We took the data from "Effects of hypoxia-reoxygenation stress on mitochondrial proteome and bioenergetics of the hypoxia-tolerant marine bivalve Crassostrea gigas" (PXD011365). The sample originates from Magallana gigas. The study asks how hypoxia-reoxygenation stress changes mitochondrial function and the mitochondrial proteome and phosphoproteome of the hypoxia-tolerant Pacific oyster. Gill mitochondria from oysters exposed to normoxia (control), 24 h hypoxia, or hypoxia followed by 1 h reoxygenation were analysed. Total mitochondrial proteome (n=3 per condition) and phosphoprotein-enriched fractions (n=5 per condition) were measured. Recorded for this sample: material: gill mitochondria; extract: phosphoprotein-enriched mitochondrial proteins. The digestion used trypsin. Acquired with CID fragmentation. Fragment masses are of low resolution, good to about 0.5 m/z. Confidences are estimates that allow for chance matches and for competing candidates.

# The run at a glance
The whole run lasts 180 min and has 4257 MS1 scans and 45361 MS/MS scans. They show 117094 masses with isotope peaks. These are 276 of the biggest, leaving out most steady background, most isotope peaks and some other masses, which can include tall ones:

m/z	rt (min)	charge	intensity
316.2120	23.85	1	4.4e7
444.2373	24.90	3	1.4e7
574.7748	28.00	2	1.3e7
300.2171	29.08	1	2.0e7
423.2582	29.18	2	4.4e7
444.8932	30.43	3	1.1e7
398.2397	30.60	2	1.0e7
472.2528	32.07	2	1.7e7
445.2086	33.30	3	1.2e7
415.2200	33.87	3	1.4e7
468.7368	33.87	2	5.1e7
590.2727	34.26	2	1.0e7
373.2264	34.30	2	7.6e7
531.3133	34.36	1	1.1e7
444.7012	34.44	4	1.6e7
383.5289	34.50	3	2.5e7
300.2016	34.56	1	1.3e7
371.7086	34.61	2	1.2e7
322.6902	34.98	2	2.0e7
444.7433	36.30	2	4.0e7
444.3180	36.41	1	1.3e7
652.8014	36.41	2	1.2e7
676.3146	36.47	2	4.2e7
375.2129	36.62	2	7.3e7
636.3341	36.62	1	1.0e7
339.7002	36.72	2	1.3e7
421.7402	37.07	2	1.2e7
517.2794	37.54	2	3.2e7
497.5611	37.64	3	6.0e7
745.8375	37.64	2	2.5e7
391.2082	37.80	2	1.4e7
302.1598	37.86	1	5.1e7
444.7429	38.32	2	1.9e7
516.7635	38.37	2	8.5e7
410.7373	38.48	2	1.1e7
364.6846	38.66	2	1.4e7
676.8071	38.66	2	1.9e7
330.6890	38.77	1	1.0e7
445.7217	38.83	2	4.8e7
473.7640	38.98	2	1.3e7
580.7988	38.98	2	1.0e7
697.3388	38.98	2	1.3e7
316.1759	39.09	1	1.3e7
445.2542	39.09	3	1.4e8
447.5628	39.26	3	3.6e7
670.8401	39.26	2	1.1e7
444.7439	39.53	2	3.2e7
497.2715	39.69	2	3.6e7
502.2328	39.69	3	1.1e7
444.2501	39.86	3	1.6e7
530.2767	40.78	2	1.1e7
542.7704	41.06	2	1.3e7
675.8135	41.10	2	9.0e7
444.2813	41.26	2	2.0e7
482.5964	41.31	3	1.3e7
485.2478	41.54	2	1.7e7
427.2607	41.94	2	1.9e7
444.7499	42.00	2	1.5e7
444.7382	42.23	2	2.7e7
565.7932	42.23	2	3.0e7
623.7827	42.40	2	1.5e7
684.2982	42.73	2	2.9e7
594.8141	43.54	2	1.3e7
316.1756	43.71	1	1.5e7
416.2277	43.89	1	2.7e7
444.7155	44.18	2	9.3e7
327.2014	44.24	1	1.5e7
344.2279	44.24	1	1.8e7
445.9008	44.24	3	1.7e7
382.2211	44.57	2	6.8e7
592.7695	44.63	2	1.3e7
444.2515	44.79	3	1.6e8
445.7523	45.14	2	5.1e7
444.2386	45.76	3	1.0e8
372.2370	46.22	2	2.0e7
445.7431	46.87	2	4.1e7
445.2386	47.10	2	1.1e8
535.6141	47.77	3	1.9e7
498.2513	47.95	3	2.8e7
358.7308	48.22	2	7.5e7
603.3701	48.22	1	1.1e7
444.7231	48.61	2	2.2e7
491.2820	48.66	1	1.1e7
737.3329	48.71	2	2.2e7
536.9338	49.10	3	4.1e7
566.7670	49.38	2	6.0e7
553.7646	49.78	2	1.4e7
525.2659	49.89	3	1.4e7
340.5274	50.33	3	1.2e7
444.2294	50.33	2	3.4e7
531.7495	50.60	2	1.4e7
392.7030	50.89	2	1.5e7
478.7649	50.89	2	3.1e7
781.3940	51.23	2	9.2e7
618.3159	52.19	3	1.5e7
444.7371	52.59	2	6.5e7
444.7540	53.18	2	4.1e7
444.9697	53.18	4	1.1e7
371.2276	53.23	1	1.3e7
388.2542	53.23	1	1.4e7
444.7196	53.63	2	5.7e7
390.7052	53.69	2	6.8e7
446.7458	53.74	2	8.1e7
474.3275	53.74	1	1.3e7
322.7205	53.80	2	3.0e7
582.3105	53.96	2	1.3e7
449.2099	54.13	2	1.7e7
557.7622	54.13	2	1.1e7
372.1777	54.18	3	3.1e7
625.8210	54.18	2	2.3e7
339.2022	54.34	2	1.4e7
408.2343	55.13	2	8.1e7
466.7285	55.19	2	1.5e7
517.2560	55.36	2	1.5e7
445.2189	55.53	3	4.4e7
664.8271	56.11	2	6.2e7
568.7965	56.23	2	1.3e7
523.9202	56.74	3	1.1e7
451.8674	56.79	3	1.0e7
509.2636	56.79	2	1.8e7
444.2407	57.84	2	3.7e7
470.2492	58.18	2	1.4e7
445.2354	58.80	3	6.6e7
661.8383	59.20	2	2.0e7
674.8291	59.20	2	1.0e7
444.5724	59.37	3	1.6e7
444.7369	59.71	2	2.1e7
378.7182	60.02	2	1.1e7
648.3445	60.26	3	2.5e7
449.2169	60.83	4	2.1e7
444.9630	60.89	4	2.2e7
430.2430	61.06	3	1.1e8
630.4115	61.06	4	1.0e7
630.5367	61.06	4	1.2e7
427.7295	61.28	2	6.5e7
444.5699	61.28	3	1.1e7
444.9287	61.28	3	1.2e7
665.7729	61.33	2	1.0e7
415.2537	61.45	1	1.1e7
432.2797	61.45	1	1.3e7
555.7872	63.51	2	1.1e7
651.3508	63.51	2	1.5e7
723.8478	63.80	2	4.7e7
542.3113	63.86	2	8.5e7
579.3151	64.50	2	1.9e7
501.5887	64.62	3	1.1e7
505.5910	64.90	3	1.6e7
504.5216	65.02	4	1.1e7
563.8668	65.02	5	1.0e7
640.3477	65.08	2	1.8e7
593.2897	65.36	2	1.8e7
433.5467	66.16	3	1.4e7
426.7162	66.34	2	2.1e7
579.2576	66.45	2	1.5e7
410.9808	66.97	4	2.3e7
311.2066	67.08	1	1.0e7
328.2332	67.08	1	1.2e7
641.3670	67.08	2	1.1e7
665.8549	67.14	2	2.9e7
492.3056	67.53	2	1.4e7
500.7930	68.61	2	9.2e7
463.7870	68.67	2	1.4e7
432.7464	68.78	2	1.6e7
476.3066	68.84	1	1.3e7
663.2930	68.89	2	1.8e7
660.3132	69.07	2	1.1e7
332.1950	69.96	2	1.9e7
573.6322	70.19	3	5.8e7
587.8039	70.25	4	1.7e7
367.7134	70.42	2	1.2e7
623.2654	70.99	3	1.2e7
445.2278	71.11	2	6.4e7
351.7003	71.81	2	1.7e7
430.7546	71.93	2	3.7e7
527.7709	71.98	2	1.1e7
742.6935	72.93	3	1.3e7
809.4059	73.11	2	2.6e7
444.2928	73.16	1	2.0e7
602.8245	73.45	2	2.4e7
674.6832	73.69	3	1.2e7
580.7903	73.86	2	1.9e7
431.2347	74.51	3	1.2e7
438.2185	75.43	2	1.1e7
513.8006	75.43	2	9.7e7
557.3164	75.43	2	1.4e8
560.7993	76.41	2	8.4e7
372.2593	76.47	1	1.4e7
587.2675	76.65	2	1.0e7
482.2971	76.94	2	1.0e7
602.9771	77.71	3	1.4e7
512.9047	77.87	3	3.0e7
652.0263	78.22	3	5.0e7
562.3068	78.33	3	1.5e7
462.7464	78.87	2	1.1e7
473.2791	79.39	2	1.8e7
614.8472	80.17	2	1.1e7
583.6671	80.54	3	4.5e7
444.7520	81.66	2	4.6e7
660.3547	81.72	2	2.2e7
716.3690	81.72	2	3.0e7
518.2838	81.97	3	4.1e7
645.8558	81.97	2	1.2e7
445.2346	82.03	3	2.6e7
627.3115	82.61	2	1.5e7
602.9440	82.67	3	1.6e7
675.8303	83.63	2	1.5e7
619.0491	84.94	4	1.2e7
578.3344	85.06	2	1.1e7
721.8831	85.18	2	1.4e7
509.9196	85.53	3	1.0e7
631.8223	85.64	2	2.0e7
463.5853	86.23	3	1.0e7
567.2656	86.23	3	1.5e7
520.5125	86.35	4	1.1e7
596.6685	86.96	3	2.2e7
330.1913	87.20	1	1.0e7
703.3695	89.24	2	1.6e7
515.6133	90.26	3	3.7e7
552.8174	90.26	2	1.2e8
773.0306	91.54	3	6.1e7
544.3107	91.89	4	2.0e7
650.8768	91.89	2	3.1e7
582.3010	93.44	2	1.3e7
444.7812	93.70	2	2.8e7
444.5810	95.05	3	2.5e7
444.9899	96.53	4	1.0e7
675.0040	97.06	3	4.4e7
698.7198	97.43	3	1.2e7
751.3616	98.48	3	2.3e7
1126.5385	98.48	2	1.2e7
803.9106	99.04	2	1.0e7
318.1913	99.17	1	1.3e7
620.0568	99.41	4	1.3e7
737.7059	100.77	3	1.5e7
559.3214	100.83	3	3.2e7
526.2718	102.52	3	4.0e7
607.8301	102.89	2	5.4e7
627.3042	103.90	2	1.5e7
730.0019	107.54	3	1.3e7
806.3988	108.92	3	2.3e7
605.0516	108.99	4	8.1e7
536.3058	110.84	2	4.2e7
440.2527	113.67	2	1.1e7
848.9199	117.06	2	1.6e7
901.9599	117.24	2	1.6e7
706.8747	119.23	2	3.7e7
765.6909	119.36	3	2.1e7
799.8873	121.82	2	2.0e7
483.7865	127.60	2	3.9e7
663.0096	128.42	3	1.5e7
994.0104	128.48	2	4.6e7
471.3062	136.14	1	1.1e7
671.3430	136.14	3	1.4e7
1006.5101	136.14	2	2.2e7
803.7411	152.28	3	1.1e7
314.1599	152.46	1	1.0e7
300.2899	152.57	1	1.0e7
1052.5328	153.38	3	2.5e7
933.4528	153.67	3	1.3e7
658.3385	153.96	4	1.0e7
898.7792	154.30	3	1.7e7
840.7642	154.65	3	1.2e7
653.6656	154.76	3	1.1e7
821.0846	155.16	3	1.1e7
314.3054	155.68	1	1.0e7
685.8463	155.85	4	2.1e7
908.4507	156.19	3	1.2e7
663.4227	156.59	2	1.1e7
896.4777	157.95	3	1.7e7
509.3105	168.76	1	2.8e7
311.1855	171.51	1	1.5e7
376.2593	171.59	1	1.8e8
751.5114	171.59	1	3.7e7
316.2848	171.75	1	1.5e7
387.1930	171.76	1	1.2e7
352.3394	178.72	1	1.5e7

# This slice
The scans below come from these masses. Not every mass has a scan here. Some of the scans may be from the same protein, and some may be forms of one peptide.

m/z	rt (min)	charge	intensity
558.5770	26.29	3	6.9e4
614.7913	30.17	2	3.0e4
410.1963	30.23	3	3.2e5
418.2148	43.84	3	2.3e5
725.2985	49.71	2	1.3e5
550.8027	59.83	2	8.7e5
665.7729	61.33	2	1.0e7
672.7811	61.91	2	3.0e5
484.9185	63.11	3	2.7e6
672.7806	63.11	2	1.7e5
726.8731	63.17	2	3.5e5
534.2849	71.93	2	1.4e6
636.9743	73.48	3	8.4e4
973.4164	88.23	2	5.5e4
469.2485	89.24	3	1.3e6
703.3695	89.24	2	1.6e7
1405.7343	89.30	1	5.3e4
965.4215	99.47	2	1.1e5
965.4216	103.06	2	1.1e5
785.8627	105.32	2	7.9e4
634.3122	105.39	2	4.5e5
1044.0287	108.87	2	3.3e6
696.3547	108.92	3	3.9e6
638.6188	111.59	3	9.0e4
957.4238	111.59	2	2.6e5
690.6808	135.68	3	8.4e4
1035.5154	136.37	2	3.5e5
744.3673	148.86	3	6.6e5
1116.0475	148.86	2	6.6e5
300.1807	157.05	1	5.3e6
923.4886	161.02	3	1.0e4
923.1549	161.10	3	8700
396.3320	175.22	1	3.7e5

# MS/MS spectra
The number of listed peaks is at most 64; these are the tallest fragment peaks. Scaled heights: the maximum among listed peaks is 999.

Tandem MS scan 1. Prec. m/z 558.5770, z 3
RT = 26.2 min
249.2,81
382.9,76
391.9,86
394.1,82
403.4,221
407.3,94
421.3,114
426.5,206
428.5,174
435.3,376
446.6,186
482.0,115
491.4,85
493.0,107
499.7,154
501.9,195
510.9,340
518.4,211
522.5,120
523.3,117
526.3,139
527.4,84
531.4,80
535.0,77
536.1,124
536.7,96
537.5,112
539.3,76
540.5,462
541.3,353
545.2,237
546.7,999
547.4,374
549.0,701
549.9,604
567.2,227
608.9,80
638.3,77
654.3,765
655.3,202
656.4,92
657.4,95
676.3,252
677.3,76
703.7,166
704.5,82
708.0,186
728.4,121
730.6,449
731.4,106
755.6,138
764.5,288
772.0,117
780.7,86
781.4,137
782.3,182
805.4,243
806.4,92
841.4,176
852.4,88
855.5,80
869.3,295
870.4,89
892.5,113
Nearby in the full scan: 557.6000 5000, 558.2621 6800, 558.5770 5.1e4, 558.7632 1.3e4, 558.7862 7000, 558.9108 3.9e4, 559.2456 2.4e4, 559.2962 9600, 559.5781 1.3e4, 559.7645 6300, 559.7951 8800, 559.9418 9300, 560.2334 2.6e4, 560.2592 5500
First choice: IKDTSMESQSC(cam)MEK
Posterior probability: 0.99
From: CD109 antigen (CGI_10023706, K1QTV1, Magallana gigas)
Identified fragments: [(403.4, "b7(2+)"), (407.3, "y3"), (435.3, "y7(2+)"), (446.6, "b8(2+)"), (499.7, "y8(2+)"), (501.9, "b9-18(2+)"), (510.9, "b9(2+)"), (545.2, "b5 or b10-18(2+)"), (567.2, "y4"), (608.9, "y10(2+)"), (654.3, "y5"), (655.3, "y5 13C"), (676.3, "b6"), (677.3, "b6 13C"), (764.5, "b13(2+)"), (782.3, "y6"), (805.4, "b7"), (806.4, "b7 13C"), (869.3, "y7"), (870.4, "y7 13C"), (892.5, "b8")]

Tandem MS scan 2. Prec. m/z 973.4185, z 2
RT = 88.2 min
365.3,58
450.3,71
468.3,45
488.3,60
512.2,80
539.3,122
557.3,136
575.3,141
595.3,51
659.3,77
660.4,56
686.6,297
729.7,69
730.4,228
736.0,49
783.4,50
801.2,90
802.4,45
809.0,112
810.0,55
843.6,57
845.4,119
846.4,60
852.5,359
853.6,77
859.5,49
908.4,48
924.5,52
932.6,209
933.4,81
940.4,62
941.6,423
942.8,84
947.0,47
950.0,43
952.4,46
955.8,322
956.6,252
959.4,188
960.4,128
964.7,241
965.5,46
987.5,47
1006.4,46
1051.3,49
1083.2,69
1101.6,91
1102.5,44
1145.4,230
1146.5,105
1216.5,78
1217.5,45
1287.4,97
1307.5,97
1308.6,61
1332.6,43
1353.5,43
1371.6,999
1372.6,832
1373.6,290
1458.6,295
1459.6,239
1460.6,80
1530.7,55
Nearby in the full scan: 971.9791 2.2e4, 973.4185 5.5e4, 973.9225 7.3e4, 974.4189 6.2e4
First choice: LESSASPEWNDAFM(ox)M(ox)AK
Posterior probability: 0.99
From: CD109 antigen (CGI_10023706, K1QTV1, Magallana gigas)
Identified fragments: [(365.3, "y3"), (488.3, "b5"), (512.2, "y4"), (557.3, "b6-18"), (575.3, "b6"), (659.3, "y5"), (686.6, "y11(2+)"), (729.7, "y12(2+)"), (730.4, "y6"), (783.4, "b8-18"), (809.0, "y14(2+)"), (845.4, "y7"), (846.4, "y7 13C"), (852.5, "y15(2+)"), (959.4, "y8"), (960.4, "y8 13C"), (964.7, "precursor-18(2+)"), (987.5, "b9"), (1101.6, "b10"), (1102.5, "b10 13C"), (1145.4, "y9"), (1146.5, "y9 13C"), (1216.5, "b11"), (1217.5, "b11 13C"), (1287.4, "b12"), (1353.5, "y11-18"), (1371.6, "y11"), (1372.6, "y11 13C"), (1458.6, "y12"), (1459.6, "y12 13C")]

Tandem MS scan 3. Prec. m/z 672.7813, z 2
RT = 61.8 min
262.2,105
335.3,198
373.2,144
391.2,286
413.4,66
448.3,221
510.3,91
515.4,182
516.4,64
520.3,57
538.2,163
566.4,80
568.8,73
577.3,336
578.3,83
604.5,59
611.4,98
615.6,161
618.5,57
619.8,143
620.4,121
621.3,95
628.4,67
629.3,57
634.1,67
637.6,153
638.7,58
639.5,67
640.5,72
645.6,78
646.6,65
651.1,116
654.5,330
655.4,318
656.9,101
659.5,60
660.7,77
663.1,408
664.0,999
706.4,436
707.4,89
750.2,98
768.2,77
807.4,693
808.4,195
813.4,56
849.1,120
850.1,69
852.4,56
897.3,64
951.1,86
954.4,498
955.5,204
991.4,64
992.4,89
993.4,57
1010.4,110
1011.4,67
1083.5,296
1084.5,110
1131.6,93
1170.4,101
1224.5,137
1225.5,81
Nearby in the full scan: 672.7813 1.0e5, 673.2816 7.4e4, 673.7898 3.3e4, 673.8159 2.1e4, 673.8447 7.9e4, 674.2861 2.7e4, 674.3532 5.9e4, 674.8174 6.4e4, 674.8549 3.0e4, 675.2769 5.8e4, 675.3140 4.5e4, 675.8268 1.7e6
First choice: C(pam)SEFTEEIC(cam)R
Posterior probability: 0.75
Other contenders: other (0.25)
From: Isocitrate dehydrogenase [NAD] subunit, mitochondrial (CGI_10019894, K1Q9G3, Magallana gigas), if the peptide is right
Identified fragments: [(262.2, "b2"), (335.3, "y2"), (373.2, "b3-18"), (391.2, "b3"), (448.3, "y3"), (510.3, "a4"), (520.3, "b4-18"), (538.2, "b4"), (577.3, "y4"), (578.3, "y4 13C"), (639.5, "b5"), (664.0, "precursor-18(2+)"), (706.4, "y5"), (707.4, "y5 13C"), (750.2, "b6-18"), (807.4, "y6"), (808.4, "y6 13C"), (897.3, "b7"), (954.4, "y7"), (955.5, "y7 13C"), (992.4, "b8-18"), (993.4, "b8-18 13C"), (1010.4, "b8"), (1011.4, "b8 13C"), (1083.5, "y8"), (1084.5, "y8 13C"), (1170.4, "b9 or y9")]

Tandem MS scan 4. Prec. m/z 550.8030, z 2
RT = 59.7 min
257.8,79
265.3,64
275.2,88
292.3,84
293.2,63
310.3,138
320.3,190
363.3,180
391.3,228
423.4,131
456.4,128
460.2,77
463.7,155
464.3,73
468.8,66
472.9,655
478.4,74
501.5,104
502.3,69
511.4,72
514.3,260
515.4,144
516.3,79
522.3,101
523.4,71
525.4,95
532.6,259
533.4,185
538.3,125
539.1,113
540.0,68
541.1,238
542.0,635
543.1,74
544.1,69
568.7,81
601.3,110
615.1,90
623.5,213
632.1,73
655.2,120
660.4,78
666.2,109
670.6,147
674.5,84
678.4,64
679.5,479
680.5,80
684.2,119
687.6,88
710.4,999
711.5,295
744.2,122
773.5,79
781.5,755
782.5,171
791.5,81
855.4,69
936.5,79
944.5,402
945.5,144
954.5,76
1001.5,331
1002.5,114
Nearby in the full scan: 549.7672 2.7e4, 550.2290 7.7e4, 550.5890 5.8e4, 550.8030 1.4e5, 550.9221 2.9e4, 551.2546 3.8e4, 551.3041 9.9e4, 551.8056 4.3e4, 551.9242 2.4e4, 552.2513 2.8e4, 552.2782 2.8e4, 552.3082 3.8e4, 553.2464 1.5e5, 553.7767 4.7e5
First choice: VGYASTVLYK
Posterior probability: 0.99
From: CD109 antigen (CGI_10023706, K1QTV1, Magallana gigas)
Identified fragments: [(292.3, "a3 or y2-18"), (310.3, "y2"), (320.3, "b3"), (363.3, "a4"), (391.3, "b4"), (423.4, "y3"), (460.2, "b5-18"), (472.9, "y8(2+)"), (478.4, "b5"), (501.5, "y9(2+)"), (522.3, "y4"), (542.0, "precursor-18(2+)"), (623.5, "y5"), (660.4, "b7-18"), (678.4, "b7"), (710.4, "y6"), (711.5, "y6 13C"), (773.5, "b8-18"), (781.5, "y7"), (782.5, "y7 13C"), (791.5, "b8"), (936.5, "b9-18"), (944.5, "y8"), (945.5, "y8 13C"), (954.5, "b9"), (1001.5, "y9"), (1002.5, "y9 13C")]

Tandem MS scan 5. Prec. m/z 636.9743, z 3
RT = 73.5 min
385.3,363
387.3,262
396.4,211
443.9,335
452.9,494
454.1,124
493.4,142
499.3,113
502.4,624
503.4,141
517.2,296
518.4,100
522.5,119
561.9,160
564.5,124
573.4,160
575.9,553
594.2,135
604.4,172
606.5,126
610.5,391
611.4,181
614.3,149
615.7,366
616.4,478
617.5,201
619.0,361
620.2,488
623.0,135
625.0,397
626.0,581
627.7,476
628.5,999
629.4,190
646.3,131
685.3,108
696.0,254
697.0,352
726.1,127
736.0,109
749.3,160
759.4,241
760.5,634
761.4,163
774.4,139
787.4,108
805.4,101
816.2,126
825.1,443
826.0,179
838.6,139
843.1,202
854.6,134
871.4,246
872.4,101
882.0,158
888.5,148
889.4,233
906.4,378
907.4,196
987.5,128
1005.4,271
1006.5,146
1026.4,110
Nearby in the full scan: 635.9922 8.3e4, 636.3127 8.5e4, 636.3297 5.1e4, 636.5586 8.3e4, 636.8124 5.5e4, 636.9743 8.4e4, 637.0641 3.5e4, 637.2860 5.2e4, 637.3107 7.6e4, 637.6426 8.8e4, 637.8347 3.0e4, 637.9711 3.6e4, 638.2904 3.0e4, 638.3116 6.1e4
First choice: HN(deam)GDHQTIVFLEPGESK
Posterior probability: 0.90
From: CD109 antigen (CGI_10023706, K1QTV1, Magallana gigas)
Identified fragments: [(396.4, "b7(2+)"), (452.9, "b8(2+)"), (499.3, "y5-18"), (502.4, "b9(2+)"), (517.2, "y5"), (518.4, "y5 13C"), (575.9, "b10(2+)"), (610.5, "y11(2+)"), (646.3, "y6"), (697.0, "b12(2+)"), (759.4, "y7"), (774.4, "b7-17 or b14(2+)"), (838.6, "b15(2+)"), (882.0, "b16(2+)"), (906.4, "y8"), (907.4, "y8 13C"), (1005.4, "y9"), (1006.5, "y9 13C")]

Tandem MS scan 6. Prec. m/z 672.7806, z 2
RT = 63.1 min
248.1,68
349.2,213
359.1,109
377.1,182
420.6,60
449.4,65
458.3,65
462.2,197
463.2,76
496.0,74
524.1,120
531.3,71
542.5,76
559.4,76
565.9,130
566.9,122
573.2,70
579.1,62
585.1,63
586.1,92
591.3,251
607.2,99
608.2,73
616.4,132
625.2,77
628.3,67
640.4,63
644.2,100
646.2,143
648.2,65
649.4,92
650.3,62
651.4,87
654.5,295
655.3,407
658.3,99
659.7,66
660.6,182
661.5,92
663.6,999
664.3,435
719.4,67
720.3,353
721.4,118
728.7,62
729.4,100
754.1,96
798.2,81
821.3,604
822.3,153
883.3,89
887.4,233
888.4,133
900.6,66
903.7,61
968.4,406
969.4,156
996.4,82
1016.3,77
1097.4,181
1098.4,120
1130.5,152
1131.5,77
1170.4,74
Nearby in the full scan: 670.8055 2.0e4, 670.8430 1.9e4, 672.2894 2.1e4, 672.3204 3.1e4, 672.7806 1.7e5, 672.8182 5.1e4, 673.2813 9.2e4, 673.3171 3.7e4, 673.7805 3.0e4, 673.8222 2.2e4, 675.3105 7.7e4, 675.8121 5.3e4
First choice: C(cam)SEFTEEIC(pam)R
Posterior probability: 0.90
From: Isocitrate dehydrogenase [NAD] subunit, mitochondrial (CGI_10019894, K1Q9G3, Magallana gigas)
Identified fragments: [(248.1, "b2"), (349.2, "y2 or a3"), (359.1, "b3-18"), (377.1, "b3"), (462.2, "y3"), (463.2, "y3 13C"), (524.1, "b4"), (573.2, "y4-18"), (591.3, "y4"), (607.2, "b5-18"), (625.2, "b5"), (663.6, "precursor-18(2+)"), (720.3, "y5"), (721.4, "y5 13C"), (821.3, "y6"), (822.3, "y6 13C"), (883.3, "b7"), (968.4, "y7"), (969.4, "y7 13C"), (996.4, "b8"), (1097.4, "y8"), (1098.4, "y8 13C"), (1170.4, "b9")]

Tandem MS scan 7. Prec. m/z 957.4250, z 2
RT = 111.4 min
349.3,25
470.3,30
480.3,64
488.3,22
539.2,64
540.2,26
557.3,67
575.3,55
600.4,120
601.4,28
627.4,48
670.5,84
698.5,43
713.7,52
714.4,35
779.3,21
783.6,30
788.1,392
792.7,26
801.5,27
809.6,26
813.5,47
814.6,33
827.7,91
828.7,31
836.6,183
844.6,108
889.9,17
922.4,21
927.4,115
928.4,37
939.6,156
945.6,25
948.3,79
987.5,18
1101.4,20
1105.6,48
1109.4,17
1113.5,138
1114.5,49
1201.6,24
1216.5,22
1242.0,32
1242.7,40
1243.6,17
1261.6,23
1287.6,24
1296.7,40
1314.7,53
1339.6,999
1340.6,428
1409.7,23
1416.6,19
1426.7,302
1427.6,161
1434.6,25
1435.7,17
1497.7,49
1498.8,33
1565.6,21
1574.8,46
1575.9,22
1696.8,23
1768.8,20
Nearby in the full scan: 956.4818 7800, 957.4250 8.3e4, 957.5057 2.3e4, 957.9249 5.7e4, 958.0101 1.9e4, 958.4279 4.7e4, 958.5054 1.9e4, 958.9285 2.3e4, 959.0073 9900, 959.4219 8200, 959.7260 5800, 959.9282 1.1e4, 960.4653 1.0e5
Against scan 2, this peptide measures about 31.99 Da lighter. The peaks in common include scan 2's b5, b6, b9, b11 and b12. Shifted by that mass: scan 2's y4 to 480.3, y5 to 627.4, y6 to 698.5, y7 to 813.5, y8 to 927.4.
First choice: LESSASPEWNDAFMMAK
Posterior probability: 0.99
From: CD109 antigen (CGI_10023706, K1QTV1, Magallana gigas)
Identified fragments: [(349.3, "y3"), (470.3, "b5-18"), (480.3, "y4"), (488.3, "b5"), (575.3, "b6"), (627.4, "y5"), (670.5, "y11(2+)"), (698.5, "y6"), (801.5, "b8"), (813.5, "y7"), (827.7, "y15-18(2+)"), (836.6, "y15(2+)"), (927.4, "y8"), (928.4, "y8 13C"), (987.5, "b9"), (1113.5, "y9"), (1114.5, "y9 13C"), (1216.5, "b11"), (1287.6, "b12"), (1339.6, "y11"), (1340.6, "y11 13C"), (1409.7, "y12-17"), (1416.6, "b13-18"), (1426.7, "y12"), (1427.6, "y12 13C"), (1434.6, "b13"), (1435.7, "b13 13C"), (1497.7, "y13"), (1498.8, "y13 13C"), (1565.6, "b14"), (1696.8, "b15")]

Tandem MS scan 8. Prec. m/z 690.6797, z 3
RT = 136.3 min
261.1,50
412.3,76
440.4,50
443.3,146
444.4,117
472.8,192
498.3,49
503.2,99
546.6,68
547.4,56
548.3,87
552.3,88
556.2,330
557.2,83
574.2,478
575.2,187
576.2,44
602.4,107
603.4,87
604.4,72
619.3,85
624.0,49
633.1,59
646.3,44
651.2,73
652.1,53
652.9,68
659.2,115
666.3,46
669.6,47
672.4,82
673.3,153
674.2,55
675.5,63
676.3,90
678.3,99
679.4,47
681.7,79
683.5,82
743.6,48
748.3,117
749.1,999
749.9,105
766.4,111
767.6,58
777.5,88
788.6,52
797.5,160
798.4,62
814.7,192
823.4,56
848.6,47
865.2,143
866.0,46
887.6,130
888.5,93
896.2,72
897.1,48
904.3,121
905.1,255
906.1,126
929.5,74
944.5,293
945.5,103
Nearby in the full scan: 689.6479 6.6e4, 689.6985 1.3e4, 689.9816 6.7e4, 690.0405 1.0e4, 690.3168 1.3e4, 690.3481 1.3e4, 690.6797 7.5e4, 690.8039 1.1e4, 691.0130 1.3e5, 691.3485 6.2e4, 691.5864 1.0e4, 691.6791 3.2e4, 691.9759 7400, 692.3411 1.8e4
First choice: (pyro)-QMVTMIPGDGIGPEISQSVK
Posterior probability: 0.90
From: Isocitrate dehydrogenase [NAD] subunit, mitochondrial (CGI_10019894, K1Q9G3, Magallana gigas)
Identified fragments: [(443.3, "b4 or y4-18"), (472.8, "y9(2+)"), (548.3, "y5"), (556.2, "b5-18"), (557.2, "b5-18 13C"), (574.2, "b5"), (575.2, "b5 13C"), (749.1, "y15(2+)"), (766.4, "b7-18"), (814.7, "y16(2+)"), (823.4, "b8-18"), (865.2, "y17(2+)"), (887.6, "y8"), (888.5, "y8 13C"), (944.5, "y9"), (945.5, "y9 13C")]

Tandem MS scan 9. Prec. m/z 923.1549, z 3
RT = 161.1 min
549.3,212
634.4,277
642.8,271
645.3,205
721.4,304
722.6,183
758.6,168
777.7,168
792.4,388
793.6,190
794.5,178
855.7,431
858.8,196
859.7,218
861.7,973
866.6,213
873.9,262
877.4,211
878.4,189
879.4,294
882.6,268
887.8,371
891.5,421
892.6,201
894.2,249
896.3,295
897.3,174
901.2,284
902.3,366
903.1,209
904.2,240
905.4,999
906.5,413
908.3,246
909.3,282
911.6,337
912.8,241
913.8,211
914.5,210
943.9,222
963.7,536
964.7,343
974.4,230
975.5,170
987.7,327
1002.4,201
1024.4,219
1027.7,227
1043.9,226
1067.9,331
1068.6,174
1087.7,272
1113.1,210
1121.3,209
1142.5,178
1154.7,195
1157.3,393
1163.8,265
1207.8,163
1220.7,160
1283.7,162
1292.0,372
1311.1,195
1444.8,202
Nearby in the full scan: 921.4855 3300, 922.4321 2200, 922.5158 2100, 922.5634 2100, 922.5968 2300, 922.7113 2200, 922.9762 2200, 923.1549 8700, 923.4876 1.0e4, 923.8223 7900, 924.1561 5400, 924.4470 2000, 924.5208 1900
First choice: ANPTALLLSAVMMLRYMGLSPYAQR
Posterior probability: 0.99
From: Isocitrate dehydrogenase [NAD] subunit, mitochondrial (CGI_10019894, K1Q9G3, Magallana gigas)
Identified fragments: [(634.4, "y5"), (721.4, "y6"), (792.4, "b15(2+)"), (793.6, "y13(2+)"), (861.7, "y23(3+)"), (873.9, "b16(2+)"), (891.5, "y8"), (892.6, "y8 13C"), (943.9, "y16(2+)"), (987.7, "y17(2+)"), (1024.4, "b19(2+)"), (1067.9, "b20(2+)"), (1157.3, "y20(2+)"), (1292.0, "y23(2+)")]

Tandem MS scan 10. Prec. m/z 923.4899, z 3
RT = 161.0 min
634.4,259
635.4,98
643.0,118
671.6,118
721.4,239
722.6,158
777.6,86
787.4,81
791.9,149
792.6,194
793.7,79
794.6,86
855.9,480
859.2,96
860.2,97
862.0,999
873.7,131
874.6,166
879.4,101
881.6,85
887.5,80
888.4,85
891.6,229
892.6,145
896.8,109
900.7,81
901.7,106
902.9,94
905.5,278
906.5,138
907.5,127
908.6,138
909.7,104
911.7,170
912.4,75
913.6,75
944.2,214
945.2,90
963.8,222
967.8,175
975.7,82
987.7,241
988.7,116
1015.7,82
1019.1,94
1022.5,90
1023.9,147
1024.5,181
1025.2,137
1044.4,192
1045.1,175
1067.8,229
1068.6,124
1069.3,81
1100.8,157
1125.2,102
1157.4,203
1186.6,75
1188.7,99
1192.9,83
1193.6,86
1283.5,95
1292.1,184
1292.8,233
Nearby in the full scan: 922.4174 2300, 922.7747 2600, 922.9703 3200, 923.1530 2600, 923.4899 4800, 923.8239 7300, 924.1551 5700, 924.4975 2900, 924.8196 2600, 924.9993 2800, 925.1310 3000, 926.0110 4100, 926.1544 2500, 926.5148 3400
First choice: ANPTALLLSAVMMLRYMGLSPYAQR via the M+1 peak
Posterior probability: 0.98
From: Isocitrate dehydrogenase [NAD] subunit, mitochondrial (CGI_10019894, K1Q9G3, Magallana gigas)
Identified fragments: [(634.4, "y5"), (635.4, "y5 13C"), (721.4, "y6"), (777.6, "b8-17"), (794.6, "b8"), (855.9, "y23-18(3+) or y23-17(3+)"), (859.2, "y14(2+)"), (862.0, "y23(3+)"), (873.7, "b16(2+)"), (881.6, "b9"), (891.6, "y8"), (892.6, "y8 13C"), (908.6, "y15(2+)"), (944.2, "y16(2+)"), (967.8, "b18(2+)"), (987.7, "y17(2+)"), (1022.5, "y9"), (1044.4, "y18(2+)"), (1067.8, "b20(2+)"), (1100.8, "y19(2+)"), (1157.4, "y20(2+)"), (1192.9, "y21(2+)"), (1292.1, "y23(2+)")]

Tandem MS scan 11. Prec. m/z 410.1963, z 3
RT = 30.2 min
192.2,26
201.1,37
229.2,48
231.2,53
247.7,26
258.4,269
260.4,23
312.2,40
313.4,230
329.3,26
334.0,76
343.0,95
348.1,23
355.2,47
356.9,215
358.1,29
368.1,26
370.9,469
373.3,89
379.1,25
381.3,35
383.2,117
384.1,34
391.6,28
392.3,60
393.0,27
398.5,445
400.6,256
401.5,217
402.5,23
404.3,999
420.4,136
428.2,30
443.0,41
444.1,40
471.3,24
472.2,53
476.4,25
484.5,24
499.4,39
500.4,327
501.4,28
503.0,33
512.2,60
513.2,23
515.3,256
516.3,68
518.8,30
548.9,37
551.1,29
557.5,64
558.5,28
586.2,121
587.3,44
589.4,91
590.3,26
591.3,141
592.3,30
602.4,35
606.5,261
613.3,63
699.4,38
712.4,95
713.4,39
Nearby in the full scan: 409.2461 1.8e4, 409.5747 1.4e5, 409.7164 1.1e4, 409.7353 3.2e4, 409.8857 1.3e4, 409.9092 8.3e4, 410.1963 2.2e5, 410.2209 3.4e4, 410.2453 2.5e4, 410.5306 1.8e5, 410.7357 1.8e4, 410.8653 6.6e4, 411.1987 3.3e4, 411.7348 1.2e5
First choice: QTC(cam)VDLEAHR
Posterior probability: 0.99
From: CD109 antigen (CGI_10023706, K1QTV1, Magallana gigas)
Identified fragments: [(312.2, "y2"), (313.4, "y5(2+)"), (370.9, "y6(2+)"), (383.2, "y3"), (384.1, "y3 13C"), (404.3, "precursor-18(3+)"), (420.4, "y7(2+)"), (500.4, "y8(2+)"), (512.2, "y4"), (513.2, "y4 13C"), (586.2, "b5-18"), (587.3, "b5-18 13C")]

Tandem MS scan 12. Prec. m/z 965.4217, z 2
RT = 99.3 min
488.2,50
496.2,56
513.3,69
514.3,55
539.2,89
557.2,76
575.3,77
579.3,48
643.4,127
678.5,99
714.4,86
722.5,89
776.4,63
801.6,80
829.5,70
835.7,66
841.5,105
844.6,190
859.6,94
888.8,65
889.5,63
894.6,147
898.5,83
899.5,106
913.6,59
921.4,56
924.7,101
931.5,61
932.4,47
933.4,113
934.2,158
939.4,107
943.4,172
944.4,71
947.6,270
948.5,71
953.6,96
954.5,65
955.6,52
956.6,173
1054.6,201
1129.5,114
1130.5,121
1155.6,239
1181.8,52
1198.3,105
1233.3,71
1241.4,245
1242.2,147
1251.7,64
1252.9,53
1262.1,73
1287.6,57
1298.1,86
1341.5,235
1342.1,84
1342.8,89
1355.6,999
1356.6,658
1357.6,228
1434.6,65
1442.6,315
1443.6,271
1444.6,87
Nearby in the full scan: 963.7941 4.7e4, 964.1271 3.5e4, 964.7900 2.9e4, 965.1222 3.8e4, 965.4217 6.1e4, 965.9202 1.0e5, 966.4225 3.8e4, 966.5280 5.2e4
Compared with scan 2, the neutral mass is about 15.99 Da lighter. Shared peaks include that scan's b5, b6 and b12. Moved by the same mass: that scan's y4 to 496.2, y5 to 643.4, y6 to 714.4, y7 to 829.5, y8 to 943.4.
First choice: LESSASPEWNDAFMM(ox)AK
Posterior probability: 0.55
Other contenders: LESSASPEWNDAFM(ox)MAK (0.45)
From: CD109 antigen (CGI_10023706, K1QTV1, Magallana gigas)
Identified fragments (top candidate): [(488.2, "b5"), (496.2, "y4"), (557.2, "b6-18"), (575.3, "b6"), (643.4, "y5"), (678.5, "y11(2+)"), (714.4, "y6"), (829.5, "y7"), (844.6, "y15(2+)"), (943.4, "y8"), (944.4, "y8 13C"), (956.6, "precursor-18(2+)"), (1129.5, "y9"), (1287.6, "b12"), (1355.6, "y11"), (1356.6, "y11 13C"), (1434.6, "b13"), (1442.6, "y12"), (1443.6, "y12 13C")]

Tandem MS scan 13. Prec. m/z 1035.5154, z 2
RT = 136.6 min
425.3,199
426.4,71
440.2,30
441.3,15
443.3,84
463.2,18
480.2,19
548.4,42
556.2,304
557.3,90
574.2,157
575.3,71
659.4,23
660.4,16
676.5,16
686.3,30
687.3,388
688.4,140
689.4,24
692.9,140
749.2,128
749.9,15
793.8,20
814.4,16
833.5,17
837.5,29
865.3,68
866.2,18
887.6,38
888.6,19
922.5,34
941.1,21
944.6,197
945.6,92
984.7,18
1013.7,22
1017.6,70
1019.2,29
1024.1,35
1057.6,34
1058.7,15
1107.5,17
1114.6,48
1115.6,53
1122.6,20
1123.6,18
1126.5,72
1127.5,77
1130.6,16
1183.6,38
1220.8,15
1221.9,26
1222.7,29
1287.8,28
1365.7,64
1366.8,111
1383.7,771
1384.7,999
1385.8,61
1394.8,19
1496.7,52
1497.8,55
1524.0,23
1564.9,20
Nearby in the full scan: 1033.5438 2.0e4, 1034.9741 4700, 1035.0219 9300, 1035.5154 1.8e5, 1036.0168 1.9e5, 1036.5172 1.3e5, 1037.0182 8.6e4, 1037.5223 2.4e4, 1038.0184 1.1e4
Same neutral mass as scan 8, in a different charge state and at about the same time. Recurring here: scan 8's b5, y5, y8, y9 and y15(2+).
First choice: (pyro)-QMVTMIPGDGIGPEISQSVK
Posterior probability: 0.90
From: Isocitrate dehydrogenase [NAD] subunit, mitochondrial (CGI_10019894, K1Q9G3, Magallana gigas)
Identified fragments: [(425.3, "b4-18"), (426.4, "b4-18 13C"), (443.3, "b4 or y4-18"), (548.4, "y5"), (556.2, "b5-18"), (574.2, "b5"), (575.3, "b5 13C"), (659.4, "a6"), (687.3, "b6"), (688.4, "b6 13C"), (749.2, "y15(2+)"), (887.6, "y8"), (888.6, "y8 13C"), (944.6, "y9"), (945.6, "y9 13C"), (1057.6, "y10"), (1058.7, "y10 13C"), (1114.6, "y11"), (1126.5, "b11"), (1183.6, "b12"), (1365.7, "y14-18"), (1366.8, "y14-17"), (1383.7, "y14"), (1496.7, "y15"), (1497.8, "y15 13C")]

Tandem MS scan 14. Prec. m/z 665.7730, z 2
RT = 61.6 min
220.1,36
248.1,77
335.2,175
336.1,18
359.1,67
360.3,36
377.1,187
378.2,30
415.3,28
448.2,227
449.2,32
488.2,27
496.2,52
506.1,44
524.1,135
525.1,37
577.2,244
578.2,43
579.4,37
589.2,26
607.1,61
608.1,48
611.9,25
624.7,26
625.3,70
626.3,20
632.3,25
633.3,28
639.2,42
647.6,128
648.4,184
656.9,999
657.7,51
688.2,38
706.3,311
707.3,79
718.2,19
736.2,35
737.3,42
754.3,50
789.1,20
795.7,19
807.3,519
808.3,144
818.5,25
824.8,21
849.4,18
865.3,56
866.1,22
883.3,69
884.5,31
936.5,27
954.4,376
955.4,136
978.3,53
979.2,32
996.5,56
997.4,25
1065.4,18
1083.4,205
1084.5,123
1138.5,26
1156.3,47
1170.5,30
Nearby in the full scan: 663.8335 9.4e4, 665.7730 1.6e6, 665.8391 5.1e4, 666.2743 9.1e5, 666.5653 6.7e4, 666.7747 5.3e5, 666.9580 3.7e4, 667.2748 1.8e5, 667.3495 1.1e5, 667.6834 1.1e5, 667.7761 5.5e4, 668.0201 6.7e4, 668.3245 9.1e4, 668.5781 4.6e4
Against scan 6, this peptide measures about 14.02 Da lighter. Recurring here: that scan's b2, b3, b4, b5, b7 and b8. Moved by the same mass: that scan's b9 to 1156.3, y3 to 448.2, y4 to 577.2, y5 to 706.3, y6 to 807.3.
First choice: C(cam)SEFTEEIC(cam)R
Posterior probability: 0.99
From: Isocitrate dehydrogenase [NAD] subunit, mitochondrial (CGI_10019894, K1Q9G3, Magallana gigas)
Identified fragments: [(220.1, "a2"), (248.1, "b2"), (335.2, "y2"), (359.1, "b3-18"), (377.1, "b3"), (378.2, "b3 13C"), (448.2, "y3"), (449.2, "y3 13C"), (496.2, "a4"), (506.1, "b4-18"), (524.1, "b4"), (525.1, "b4 13C"), (577.2, "y4"), (578.2, "y4 13C"), (607.1, "b5-18"), (625.3, "b5"), (626.3, "b5 13C"), (656.9, "precursor-18(2+)"), (688.2, "y5-18"), (706.3, "y5"), (707.3, "y5 13C"), (736.2, "b6-18"), (754.3, "b6"), (807.3, "y6"), (808.3, "y6 13C"), (865.3, "b7-18"), (866.1, "b7-18 13C"), (883.3, "b7"), (884.5, "b7 13C"), (954.4, "y7"), (955.4, "y7 13C"), (978.3, "b8-18"), (979.2, "b8-18 13C"), (996.5, "b8"), (997.4, "b8 13C"), (1065.4, "y8-18"), (1083.4, "y8"), (1084.5, "y8 13C"), (1138.5, "b9-18"), (1156.3, "b9"), (1170.5, "y9")]

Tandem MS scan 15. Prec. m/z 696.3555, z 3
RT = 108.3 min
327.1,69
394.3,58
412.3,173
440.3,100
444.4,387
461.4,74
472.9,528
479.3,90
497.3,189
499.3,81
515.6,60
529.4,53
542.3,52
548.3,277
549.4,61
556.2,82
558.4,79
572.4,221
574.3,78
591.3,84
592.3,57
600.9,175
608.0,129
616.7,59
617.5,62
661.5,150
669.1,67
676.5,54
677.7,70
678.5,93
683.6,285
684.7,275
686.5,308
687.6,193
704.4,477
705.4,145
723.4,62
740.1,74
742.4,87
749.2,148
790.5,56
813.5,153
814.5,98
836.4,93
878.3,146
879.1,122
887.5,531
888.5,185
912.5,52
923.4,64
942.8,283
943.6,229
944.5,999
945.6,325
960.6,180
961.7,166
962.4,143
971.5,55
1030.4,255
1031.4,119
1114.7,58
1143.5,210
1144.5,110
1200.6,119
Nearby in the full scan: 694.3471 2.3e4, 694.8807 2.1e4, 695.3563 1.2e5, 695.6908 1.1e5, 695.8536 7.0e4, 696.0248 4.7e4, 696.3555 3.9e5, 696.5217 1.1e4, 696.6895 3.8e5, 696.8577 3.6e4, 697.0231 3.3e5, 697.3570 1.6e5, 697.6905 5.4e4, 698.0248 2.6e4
Compared with scan 8, the neutral mass is about 17.03 Da heavier. The peaks in common include scan 8's y5, y8, y9, y9(2+) and y15(2+). Moved by the same mass: scan 8's b5 to 591.3.
First choice: QMVTMIPGDGIGPEISQSVK
Posterior probability: 0.99
From: Isocitrate dehydrogenase [NAD] subunit, mitochondrial (CGI_10019894, K1Q9G3, Magallana gigas)
Identified fragments: [(444.4, "y8(2+)"), (461.4, "y4"), (472.9, "y9(2+)"), (529.4, "y10(2+)"), (548.3, "y5"), (549.4, "y5 13C"), (572.4, "b11(2+)"), (574.3, "b5-17"), (591.3, "b5"), (600.9, "b12(2+)"), (661.5, "y6"), (676.5, "a6"), (704.4, "b6"), (705.4, "b6 13C"), (740.1, "y15-18(2+)"), (749.2, "y15(2+)"), (790.5, "y7"), (887.5, "y8"), (888.5, "y8 13C"), (912.5, "b18-18(2+)"), (944.5, "y9"), (945.6, "y9 13C"), (1030.4, "b10"), (1031.4, "b10 13C"), (1114.7, "y11"), (1143.5, "b11"), (1144.5, "b11 13C"), (1200.6, "b12")]

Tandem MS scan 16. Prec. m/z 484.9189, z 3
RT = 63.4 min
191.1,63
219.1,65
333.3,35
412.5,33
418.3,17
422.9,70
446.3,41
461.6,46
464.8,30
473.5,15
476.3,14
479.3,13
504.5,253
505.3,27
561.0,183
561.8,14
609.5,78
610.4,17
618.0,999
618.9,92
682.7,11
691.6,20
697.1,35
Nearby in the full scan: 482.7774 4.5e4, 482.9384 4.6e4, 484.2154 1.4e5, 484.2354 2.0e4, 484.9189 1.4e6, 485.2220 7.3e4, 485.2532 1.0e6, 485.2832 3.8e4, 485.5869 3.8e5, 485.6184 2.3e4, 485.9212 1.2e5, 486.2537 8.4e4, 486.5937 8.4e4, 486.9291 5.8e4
First choice: AFNLYANVRPC(cam)K
Posterior probability: 0.90
From: Isocitrate dehydrogenase [NAD] subunit, mitochondrial (CGI_10019894, K1Q9G3, Magallana gigas)
Identified fragments: [(191.1, "a2"), (219.1, "b2"), (333.3, "b3"), (412.5, "y10(3+)"), (422.9, "y7(2+)"), (446.3, "b4"), (461.6, "y11(3+)"), (504.5, "y8(2+)"), (561.0, "y9(2+)"), (618.0, "y10(2+)")]

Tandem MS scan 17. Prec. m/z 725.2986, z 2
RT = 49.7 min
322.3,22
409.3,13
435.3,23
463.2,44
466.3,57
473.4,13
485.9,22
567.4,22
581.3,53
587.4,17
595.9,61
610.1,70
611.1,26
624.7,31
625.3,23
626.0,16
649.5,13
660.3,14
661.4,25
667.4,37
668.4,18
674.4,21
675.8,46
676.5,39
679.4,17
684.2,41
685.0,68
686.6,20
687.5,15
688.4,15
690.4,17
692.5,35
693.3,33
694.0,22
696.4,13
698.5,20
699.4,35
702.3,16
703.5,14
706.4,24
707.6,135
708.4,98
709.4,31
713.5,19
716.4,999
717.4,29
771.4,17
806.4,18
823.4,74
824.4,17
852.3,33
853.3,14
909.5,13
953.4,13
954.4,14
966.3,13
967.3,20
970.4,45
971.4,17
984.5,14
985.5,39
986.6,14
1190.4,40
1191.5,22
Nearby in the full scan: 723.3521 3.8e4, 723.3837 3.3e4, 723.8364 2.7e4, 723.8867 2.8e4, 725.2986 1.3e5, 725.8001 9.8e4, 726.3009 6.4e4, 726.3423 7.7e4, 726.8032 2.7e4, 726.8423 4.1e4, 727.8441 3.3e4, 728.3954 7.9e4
First choice: QMGYM(ox)NQDGSFR
Posterior probability: 0.99
From: CD109 antigen (CGI_10023706, K1QTV1, Magallana gigas)
Identified fragments: [(322.3, "y2"), (463.2, "b4-17"), (466.3, "y4"), (567.4, "y9(2+)"), (581.3, "y5"), (595.9, "y10(2+)"), (661.4, "y11(2+)"), (716.4, "precursor-18(2+)"), (823.4, "y7"), (824.4, "y7 13C"), (852.3, "b7-17"), (853.3, "b7-17 13C"), (967.3, "b8-17"), (970.4, "y8"), (971.4, "y8 13C"), (1190.4, "y10"), (1191.5, "y10 13C")]

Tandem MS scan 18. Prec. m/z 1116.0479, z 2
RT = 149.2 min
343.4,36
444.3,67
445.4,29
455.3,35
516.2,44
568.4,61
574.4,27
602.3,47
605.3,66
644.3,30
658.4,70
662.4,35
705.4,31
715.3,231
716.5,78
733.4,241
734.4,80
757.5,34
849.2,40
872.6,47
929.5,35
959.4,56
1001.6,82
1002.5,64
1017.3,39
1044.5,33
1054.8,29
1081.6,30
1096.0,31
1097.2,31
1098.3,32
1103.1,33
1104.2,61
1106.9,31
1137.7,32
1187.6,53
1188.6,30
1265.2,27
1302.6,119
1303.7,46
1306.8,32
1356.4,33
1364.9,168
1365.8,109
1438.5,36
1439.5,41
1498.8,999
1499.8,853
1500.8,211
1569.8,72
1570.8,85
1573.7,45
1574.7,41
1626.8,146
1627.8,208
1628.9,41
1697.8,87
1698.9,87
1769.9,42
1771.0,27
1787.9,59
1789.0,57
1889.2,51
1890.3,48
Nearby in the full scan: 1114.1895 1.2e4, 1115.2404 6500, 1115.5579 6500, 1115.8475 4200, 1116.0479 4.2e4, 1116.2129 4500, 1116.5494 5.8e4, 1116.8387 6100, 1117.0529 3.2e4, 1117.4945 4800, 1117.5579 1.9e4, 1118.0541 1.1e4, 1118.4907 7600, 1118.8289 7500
First choice: DIFSAAGAPVDWEDVDVTPVK
Posterior probability: 0.99
From: Isocitrate dehydrogenase [NAD] subunit, mitochondrial (CGI_10019894, K1Q9G3, Magallana gigas)
Identified fragments: [(444.3, "y4"), (516.2, "b5-18"), (605.3, "b6"), (644.3, "b7-18"), (658.4, "y6"), (662.4, "b7"), (705.4, "a8"), (715.3, "b8-18"), (716.5, "b8-18 13C"), (733.4, "b8"), (734.4, "b8 13C"), (757.5, "y7"), (872.6, "y8"), (929.5, "b10"), (1001.6, "y9"), (1002.5, "y9 13C"), (1044.5, "b11"), (1187.6, "y10"), (1188.6, "y10 13C"), (1302.6, "y11"), (1303.7, "y11 13C"), (1498.8, "y13"), (1499.8, "y13 13C"), (1569.8, "y14"), (1570.8, "y14 13C"), (1573.7, "b15"), (1574.7, "b15 13C"), (1626.8, "y15"), (1697.8, "y16"), (1698.9, "y16 13C"), (1769.9, "b17-18"), (1771.0, "b17-18 13C"), (1787.9, "b17"), (1789.0, "b17 13C")]

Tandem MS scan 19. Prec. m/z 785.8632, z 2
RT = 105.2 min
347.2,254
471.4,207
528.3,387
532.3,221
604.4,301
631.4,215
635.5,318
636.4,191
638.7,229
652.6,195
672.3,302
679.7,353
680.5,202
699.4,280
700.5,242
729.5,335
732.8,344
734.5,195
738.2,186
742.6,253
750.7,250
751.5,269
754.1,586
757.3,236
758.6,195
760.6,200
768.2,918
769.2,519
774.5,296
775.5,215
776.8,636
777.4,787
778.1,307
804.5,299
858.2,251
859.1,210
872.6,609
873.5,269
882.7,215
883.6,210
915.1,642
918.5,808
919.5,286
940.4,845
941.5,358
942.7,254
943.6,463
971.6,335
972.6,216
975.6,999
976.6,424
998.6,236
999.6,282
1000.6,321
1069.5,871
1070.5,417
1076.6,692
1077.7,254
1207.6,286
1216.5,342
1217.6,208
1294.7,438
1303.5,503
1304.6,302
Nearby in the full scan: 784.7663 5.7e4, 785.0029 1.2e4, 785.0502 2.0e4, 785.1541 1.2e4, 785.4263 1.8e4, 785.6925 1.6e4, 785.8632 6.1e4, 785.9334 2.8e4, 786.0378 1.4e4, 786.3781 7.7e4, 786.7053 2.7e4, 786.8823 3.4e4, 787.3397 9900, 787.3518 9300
First choice: GPISFEFNM(ox)DEIR
Posterior probability: 0.99
From: CD109 antigen (CGI_10023706, K1QTV1, Magallana gigas)
Identified fragments: [(532.3, "y4"), (631.4, "b6"), (652.6, "y10(2+)"), (757.3, "y12(2+)"), (776.8, "precursor-18(2+)"), (940.4, "y7"), (941.5, "y7 13C"), (1069.5, "y8"), (1070.5, "y8 13C"), (1216.5, "y9"), (1217.6, "y9 13C"), (1303.5, "y10"), (1304.6, "y10 13C")]

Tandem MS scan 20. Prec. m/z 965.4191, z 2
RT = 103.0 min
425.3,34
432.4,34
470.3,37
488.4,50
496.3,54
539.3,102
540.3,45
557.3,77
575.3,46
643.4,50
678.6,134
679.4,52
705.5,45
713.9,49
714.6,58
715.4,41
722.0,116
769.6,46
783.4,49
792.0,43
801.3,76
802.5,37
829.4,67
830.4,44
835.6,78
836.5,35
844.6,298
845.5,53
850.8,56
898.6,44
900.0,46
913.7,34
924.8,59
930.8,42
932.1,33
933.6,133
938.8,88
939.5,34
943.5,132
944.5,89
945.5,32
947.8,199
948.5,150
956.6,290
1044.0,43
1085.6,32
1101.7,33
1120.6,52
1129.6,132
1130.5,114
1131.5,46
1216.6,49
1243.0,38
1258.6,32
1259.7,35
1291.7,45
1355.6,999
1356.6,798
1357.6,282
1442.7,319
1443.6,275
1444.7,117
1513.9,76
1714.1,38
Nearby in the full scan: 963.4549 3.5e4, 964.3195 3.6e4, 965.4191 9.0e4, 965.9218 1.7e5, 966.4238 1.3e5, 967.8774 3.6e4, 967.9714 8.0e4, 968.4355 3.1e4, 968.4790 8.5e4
Against scan 2, the neutral mass is about 16.00 Da lighter. The peaks in common include that scan's b5, b6 and b11. Moved by the same mass: that scan's y4 to 496.3, y5 to 643.4, y6 to 714.6, y7 to 829.4, y8 to 943.5.
First choice: LESSASPEWNDAFM(ox)MAK
Posterior probability: 0.65
Other contenders: LESSASPEWNDAFMM(ox)AK (0.35)
From: CD109 antigen (CGI_10023706, K1QTV1, Magallana gigas)
Identified fragments (top candidate): [(470.3, "b5-18"), (488.4, "b5"), (496.3, "y4"), (557.3, "b6-18"), (575.3, "b6"), (643.4, "y5"), (678.6, "y11(2+)"), (714.6, "y6"), (722.0, "y12(2+)"), (783.4, "b8-18"), (829.4, "y7"), (830.4, "y7 13C"), (844.6, "y15(2+)"), (943.5, "y8"), (944.5, "y8 13C"), (956.6, "precursor-18(2+)"), (1129.6, "y9"), (1130.5, "y9 13C"), (1216.6, "b11"), (1258.6, "y10"), (1355.6, "y11"), (1356.6, "y11 13C"), (1442.7, "y12"), (1443.6, "y12 13C")]

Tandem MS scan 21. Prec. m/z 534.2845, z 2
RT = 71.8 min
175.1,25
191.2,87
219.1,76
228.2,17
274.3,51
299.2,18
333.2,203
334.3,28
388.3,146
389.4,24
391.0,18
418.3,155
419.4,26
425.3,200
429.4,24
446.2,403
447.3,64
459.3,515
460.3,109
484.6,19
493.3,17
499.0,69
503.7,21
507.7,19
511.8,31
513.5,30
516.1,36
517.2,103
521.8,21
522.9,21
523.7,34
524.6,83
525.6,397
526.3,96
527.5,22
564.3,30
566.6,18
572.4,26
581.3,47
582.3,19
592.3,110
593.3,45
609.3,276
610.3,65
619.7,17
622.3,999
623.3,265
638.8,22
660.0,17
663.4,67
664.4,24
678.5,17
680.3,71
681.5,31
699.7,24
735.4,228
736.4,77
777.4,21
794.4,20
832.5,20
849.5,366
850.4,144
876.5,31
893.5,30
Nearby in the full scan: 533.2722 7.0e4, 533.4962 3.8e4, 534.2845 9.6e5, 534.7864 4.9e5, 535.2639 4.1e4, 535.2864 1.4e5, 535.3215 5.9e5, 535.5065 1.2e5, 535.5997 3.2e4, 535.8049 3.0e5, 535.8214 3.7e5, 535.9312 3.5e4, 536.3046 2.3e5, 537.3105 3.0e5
Against scan 16, this peptide measures about 385.18 Da lighter. Shared peaks include scan 16's b2, b3 and b4. Moved by the same mass, divided by the ion's charge: that scan's y10(2+) to 425.3 (y7(2+) here).
First choice: AFNLYANVR
Posterior probability: 0.99
From: Isocitrate dehydrogenase [NAD] subunit, mitochondrial (CGI_10019894, K1Q9G3, Magallana gigas)
Identified fragments: [(175.1, "y1"), (191.2, "a2"), (219.1, "b2"), (274.3, "y2"), (333.2, "b3"), (388.3, "y3"), (389.4, "y3 13C"), (425.3, "y7(2+)"), (446.2, "b4"), (447.3, "b4 13C"), (459.3, "y4"), (460.3, "y4 13C"), (525.6, "precursor-18(2+)"), (581.3, "a5"), (592.3, "b5-17"), (593.3, "b5-17 13C"), (609.3, "b5"), (610.3, "b5 13C"), (622.3, "y5"), (623.3, "y5 13C"), (663.4, "b6-17"), (664.4, "b6-17 13C"), (680.3, "b6"), (681.5, "b6 13C"), (735.4, "y6"), (736.4, "y6 13C"), (777.4, "b7-17"), (794.4, "b7"), (832.5, "y7-17"), (849.5, "y7"), (850.4, "y7 13C"), (876.5, "b8-17"), (893.5, "b8")]

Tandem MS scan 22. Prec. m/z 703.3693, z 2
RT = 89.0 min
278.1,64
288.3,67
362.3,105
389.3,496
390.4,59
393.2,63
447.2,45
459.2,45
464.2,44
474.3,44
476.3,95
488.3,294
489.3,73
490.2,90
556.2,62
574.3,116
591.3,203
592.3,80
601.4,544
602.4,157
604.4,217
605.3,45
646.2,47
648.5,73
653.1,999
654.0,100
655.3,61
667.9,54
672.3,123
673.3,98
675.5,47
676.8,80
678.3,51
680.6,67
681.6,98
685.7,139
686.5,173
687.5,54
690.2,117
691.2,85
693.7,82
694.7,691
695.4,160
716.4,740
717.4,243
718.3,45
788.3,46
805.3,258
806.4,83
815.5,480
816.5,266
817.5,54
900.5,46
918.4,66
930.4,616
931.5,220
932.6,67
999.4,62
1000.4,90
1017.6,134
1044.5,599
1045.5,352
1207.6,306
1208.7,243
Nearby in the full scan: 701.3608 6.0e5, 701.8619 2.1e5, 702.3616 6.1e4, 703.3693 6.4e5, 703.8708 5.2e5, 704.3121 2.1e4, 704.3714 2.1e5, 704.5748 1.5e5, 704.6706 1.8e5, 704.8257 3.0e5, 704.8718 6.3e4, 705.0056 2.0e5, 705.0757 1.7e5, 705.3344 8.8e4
First choice: TPYNDVDLVTIR
Posterior probability: 0.99
From: Isocitrate dehydrogenase [NAD] subunit, mitochondrial (CGI_10019894, K1Q9G3, Magallana gigas)
Identified fragments: [(288.3, "y2"), (362.3, "b3"), (389.3, "y3"), (390.4, "y3 13C"), (459.2, "b4-17"), (476.3, "b4"), (488.3, "y4"), (489.3, "y4 13C"), (574.3, "b5-17"), (591.3, "b5"), (592.3, "b5 13C"), (601.4, "y5"), (602.4, "y5 13C"), (604.4, "y10(2+)"), (653.1, "y11(2+)"), (672.3, "b6-18"), (690.2, "b6"), (694.7, "precursor-18(2+)"), (716.4, "y6"), (717.4, "y6 13C"), (788.3, "b7-17"), (805.3, "b7"), (806.4, "b7 13C"), (815.5, "y7"), (816.5, "y7 13C"), (900.5, "b8-18"), (918.4, "b8"), (930.4, "y8"), (931.5, "y8 13C"), (999.4, "b9-18"), (1000.4, "b9-17"), (1017.6, "b9"), (1044.5, "y9"), (1045.5, "y9 13C"), (1207.6, "y10"), (1208.7, "y10 13C")]

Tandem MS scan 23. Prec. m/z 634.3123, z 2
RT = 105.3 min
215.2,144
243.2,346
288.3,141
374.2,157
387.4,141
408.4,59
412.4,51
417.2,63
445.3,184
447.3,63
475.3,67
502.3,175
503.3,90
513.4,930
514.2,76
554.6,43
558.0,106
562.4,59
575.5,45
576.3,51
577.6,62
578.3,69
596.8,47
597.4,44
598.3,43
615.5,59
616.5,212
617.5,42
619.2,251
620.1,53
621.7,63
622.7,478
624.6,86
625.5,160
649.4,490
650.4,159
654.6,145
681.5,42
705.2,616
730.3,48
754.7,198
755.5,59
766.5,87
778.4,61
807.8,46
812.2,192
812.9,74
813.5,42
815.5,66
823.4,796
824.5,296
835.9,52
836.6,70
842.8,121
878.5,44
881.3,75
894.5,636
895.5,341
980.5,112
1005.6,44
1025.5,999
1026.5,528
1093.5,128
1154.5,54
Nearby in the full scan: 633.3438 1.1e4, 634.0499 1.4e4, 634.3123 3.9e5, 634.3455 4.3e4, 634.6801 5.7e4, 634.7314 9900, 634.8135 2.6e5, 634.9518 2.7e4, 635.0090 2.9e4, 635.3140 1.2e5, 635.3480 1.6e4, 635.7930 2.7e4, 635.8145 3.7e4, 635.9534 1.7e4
First choice: IEMAC(pam)FDVIR
Posterior probability: 0.90
From: Isocitrate dehydrogenase [NAD] subunit, mitochondrial (CGI_10019894, K1Q9G3, Magallana gigas)
Identified fragments: [(215.2, "a2"), (243.2, "b2"), (288.3, "y2"), (374.2, "b3"), (387.4, "y3"), (412.4, "y6(2+)"), (417.2, "a4"), (445.3, "b4"), (502.3, "y4"), (513.4, "y8(2+)"), (619.2, "b5"), (620.1, "b5 13C"), (625.5, "precursor-18(2+)"), (649.4, "y5"), (650.4, "y5 13C"), (766.5, "b6"), (823.4, "y6"), (824.5, "y6 13C"), (881.3, "b7"), (894.5, "y7"), (895.5, "y7 13C"), (980.5, "b8"), (1025.5, "y8"), (1026.5, "y8 13C"), (1093.5, "b9"), (1154.5, "y9")]

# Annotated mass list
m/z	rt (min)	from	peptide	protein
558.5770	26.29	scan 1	IKDTSMESQSC(cam)MEK	CD109 antigen (K1QTV1)
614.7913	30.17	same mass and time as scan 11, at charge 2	QTC(cam)VDLEAHR	CD109 antigen (K1QTV1)
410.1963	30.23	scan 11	QTC(cam)VDLEAHR	CD109 antigen (K1QTV1)
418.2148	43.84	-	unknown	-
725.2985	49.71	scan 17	QMGYM(ox)NQDGSFR	CD109 antigen (K1QTV1)
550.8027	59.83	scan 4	VGYASTVLYK	CD109 antigen (K1QTV1)
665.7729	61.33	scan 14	C(cam)SEFTEEIC(cam)R	Isocitrate dehydrogenase [NAD] subunit, mitochondrial (K1Q9G3)
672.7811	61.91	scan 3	C(pam)SEFTEEIC(cam)R (uncertain)	Isocitrate dehydrogenase [NAD] subunit, mitochondrial (K1Q9G3), if the peptide is right
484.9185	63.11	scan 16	AFNLYANVRPC(cam)K	Isocitrate dehydrogenase [NAD] subunit, mitochondrial (K1Q9G3)
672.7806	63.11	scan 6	C(cam)SEFTEEIC(pam)R	Isocitrate dehydrogenase [NAD] subunit, mitochondrial (K1Q9G3)
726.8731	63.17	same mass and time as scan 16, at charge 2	AFNLYANVRPC(cam)K	Isocitrate dehydrogenase [NAD] subunit, mitochondrial (K1Q9G3)
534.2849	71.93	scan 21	AFNLYANVR	Isocitrate dehydrogenase [NAD] subunit, mitochondrial (K1Q9G3)
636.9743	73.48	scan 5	HN(deam)GDHQTIVFLEPGESK	CD109 antigen (K1QTV1)
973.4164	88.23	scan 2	LESSASPEWNDAFM(ox)M(ox)AK	CD109 antigen (K1QTV1)
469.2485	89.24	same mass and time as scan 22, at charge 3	TPYNDVDLVTIR	Isocitrate dehydrogenase [NAD] subunit, mitochondrial (K1Q9G3)
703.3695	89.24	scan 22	TPYNDVDLVTIR	Isocitrate dehydrogenase [NAD] subunit, mitochondrial (K1Q9G3)
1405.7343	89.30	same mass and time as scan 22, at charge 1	TPYNDVDLVTIR	Isocitrate dehydrogenase [NAD] subunit, mitochondrial (K1Q9G3)
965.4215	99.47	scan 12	LESSASPEWNDAFMM(ox)AK (site uncertain)	CD109 antigen (K1QTV1)
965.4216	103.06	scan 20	LESSASPEWNDAFM(ox)MAK (site uncertain)	CD109 antigen (K1QTV1)
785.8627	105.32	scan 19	GPISFEFNM(ox)DEIR	CD109 antigen (K1QTV1)
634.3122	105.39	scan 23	IEMAC(pam)FDVIR	Isocitrate dehydrogenase [NAD] subunit, mitochondrial (K1Q9G3)
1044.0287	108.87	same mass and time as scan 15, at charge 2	QMVTMIPGDGIGPEISQSVK	Isocitrate dehydrogenase [NAD] subunit, mitochondrial (K1Q9G3)
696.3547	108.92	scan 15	QMVTMIPGDGIGPEISQSVK	Isocitrate dehydrogenase [NAD] subunit, mitochondrial (K1Q9G3)
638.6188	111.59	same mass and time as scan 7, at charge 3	LESSASPEWNDAFMMAK	CD109 antigen (K1QTV1)
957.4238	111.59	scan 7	LESSASPEWNDAFMMAK	CD109 antigen (K1QTV1)
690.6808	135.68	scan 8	(pyro)-QMVTMIPGDGIGPEISQSVK	Isocitrate dehydrogenase [NAD] subunit, mitochondrial (K1Q9G3)
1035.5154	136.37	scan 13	(pyro)-QMVTMIPGDGIGPEISQSVK	Isocitrate dehydrogenase [NAD] subunit, mitochondrial (K1Q9G3)
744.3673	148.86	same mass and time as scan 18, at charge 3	DIFSAAGAPVDWEDVDVTPVK	Isocitrate dehydrogenase [NAD] subunit, mitochondrial (K1Q9G3)
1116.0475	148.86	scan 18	DIFSAAGAPVDWEDVDVTPVK	Isocitrate dehydrogenase [NAD] subunit, mitochondrial (K1Q9G3)
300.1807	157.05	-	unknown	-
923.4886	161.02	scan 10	ANPTALLLSAVMMLRYMGLSPYAQR via the M+1 peak	Isocitrate dehydrogenase [NAD] subunit, mitochondrial (K1Q9G3)
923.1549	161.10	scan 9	ANPTALLLSAVMMLRYMGLSPYAQR	Isocitrate dehydrogenase [NAD] subunit, mitochondrial (K1Q9G3)
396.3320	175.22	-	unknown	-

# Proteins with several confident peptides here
- Scans 1, 2, 4, 5, 7, 11, 12, 17, 19 and 20: 7 peptides of CD109 antigen (CGI_10023706, K1QTV1, Magallana gigas). These scans cover residues 715-727, 761-770, 1278-1294, 1456-1467, 1567-1580, 1747-1763 and 1905-1914 of its 1997 residues.
- Scans 6, 8, 9, 10, 13, 14, 15, 16, 18, 21, 22 and 23: 8 peptides of Isocitrate dehydrogenase [NAD] subunit, mitochondrial (CGI_10019894, K1Q9G3, Magallana gigas). These scans cover residues 28-68, 113-124, 131-142, 297-331 and 346-355 of its 361 residues. Scan 3 may belong here too.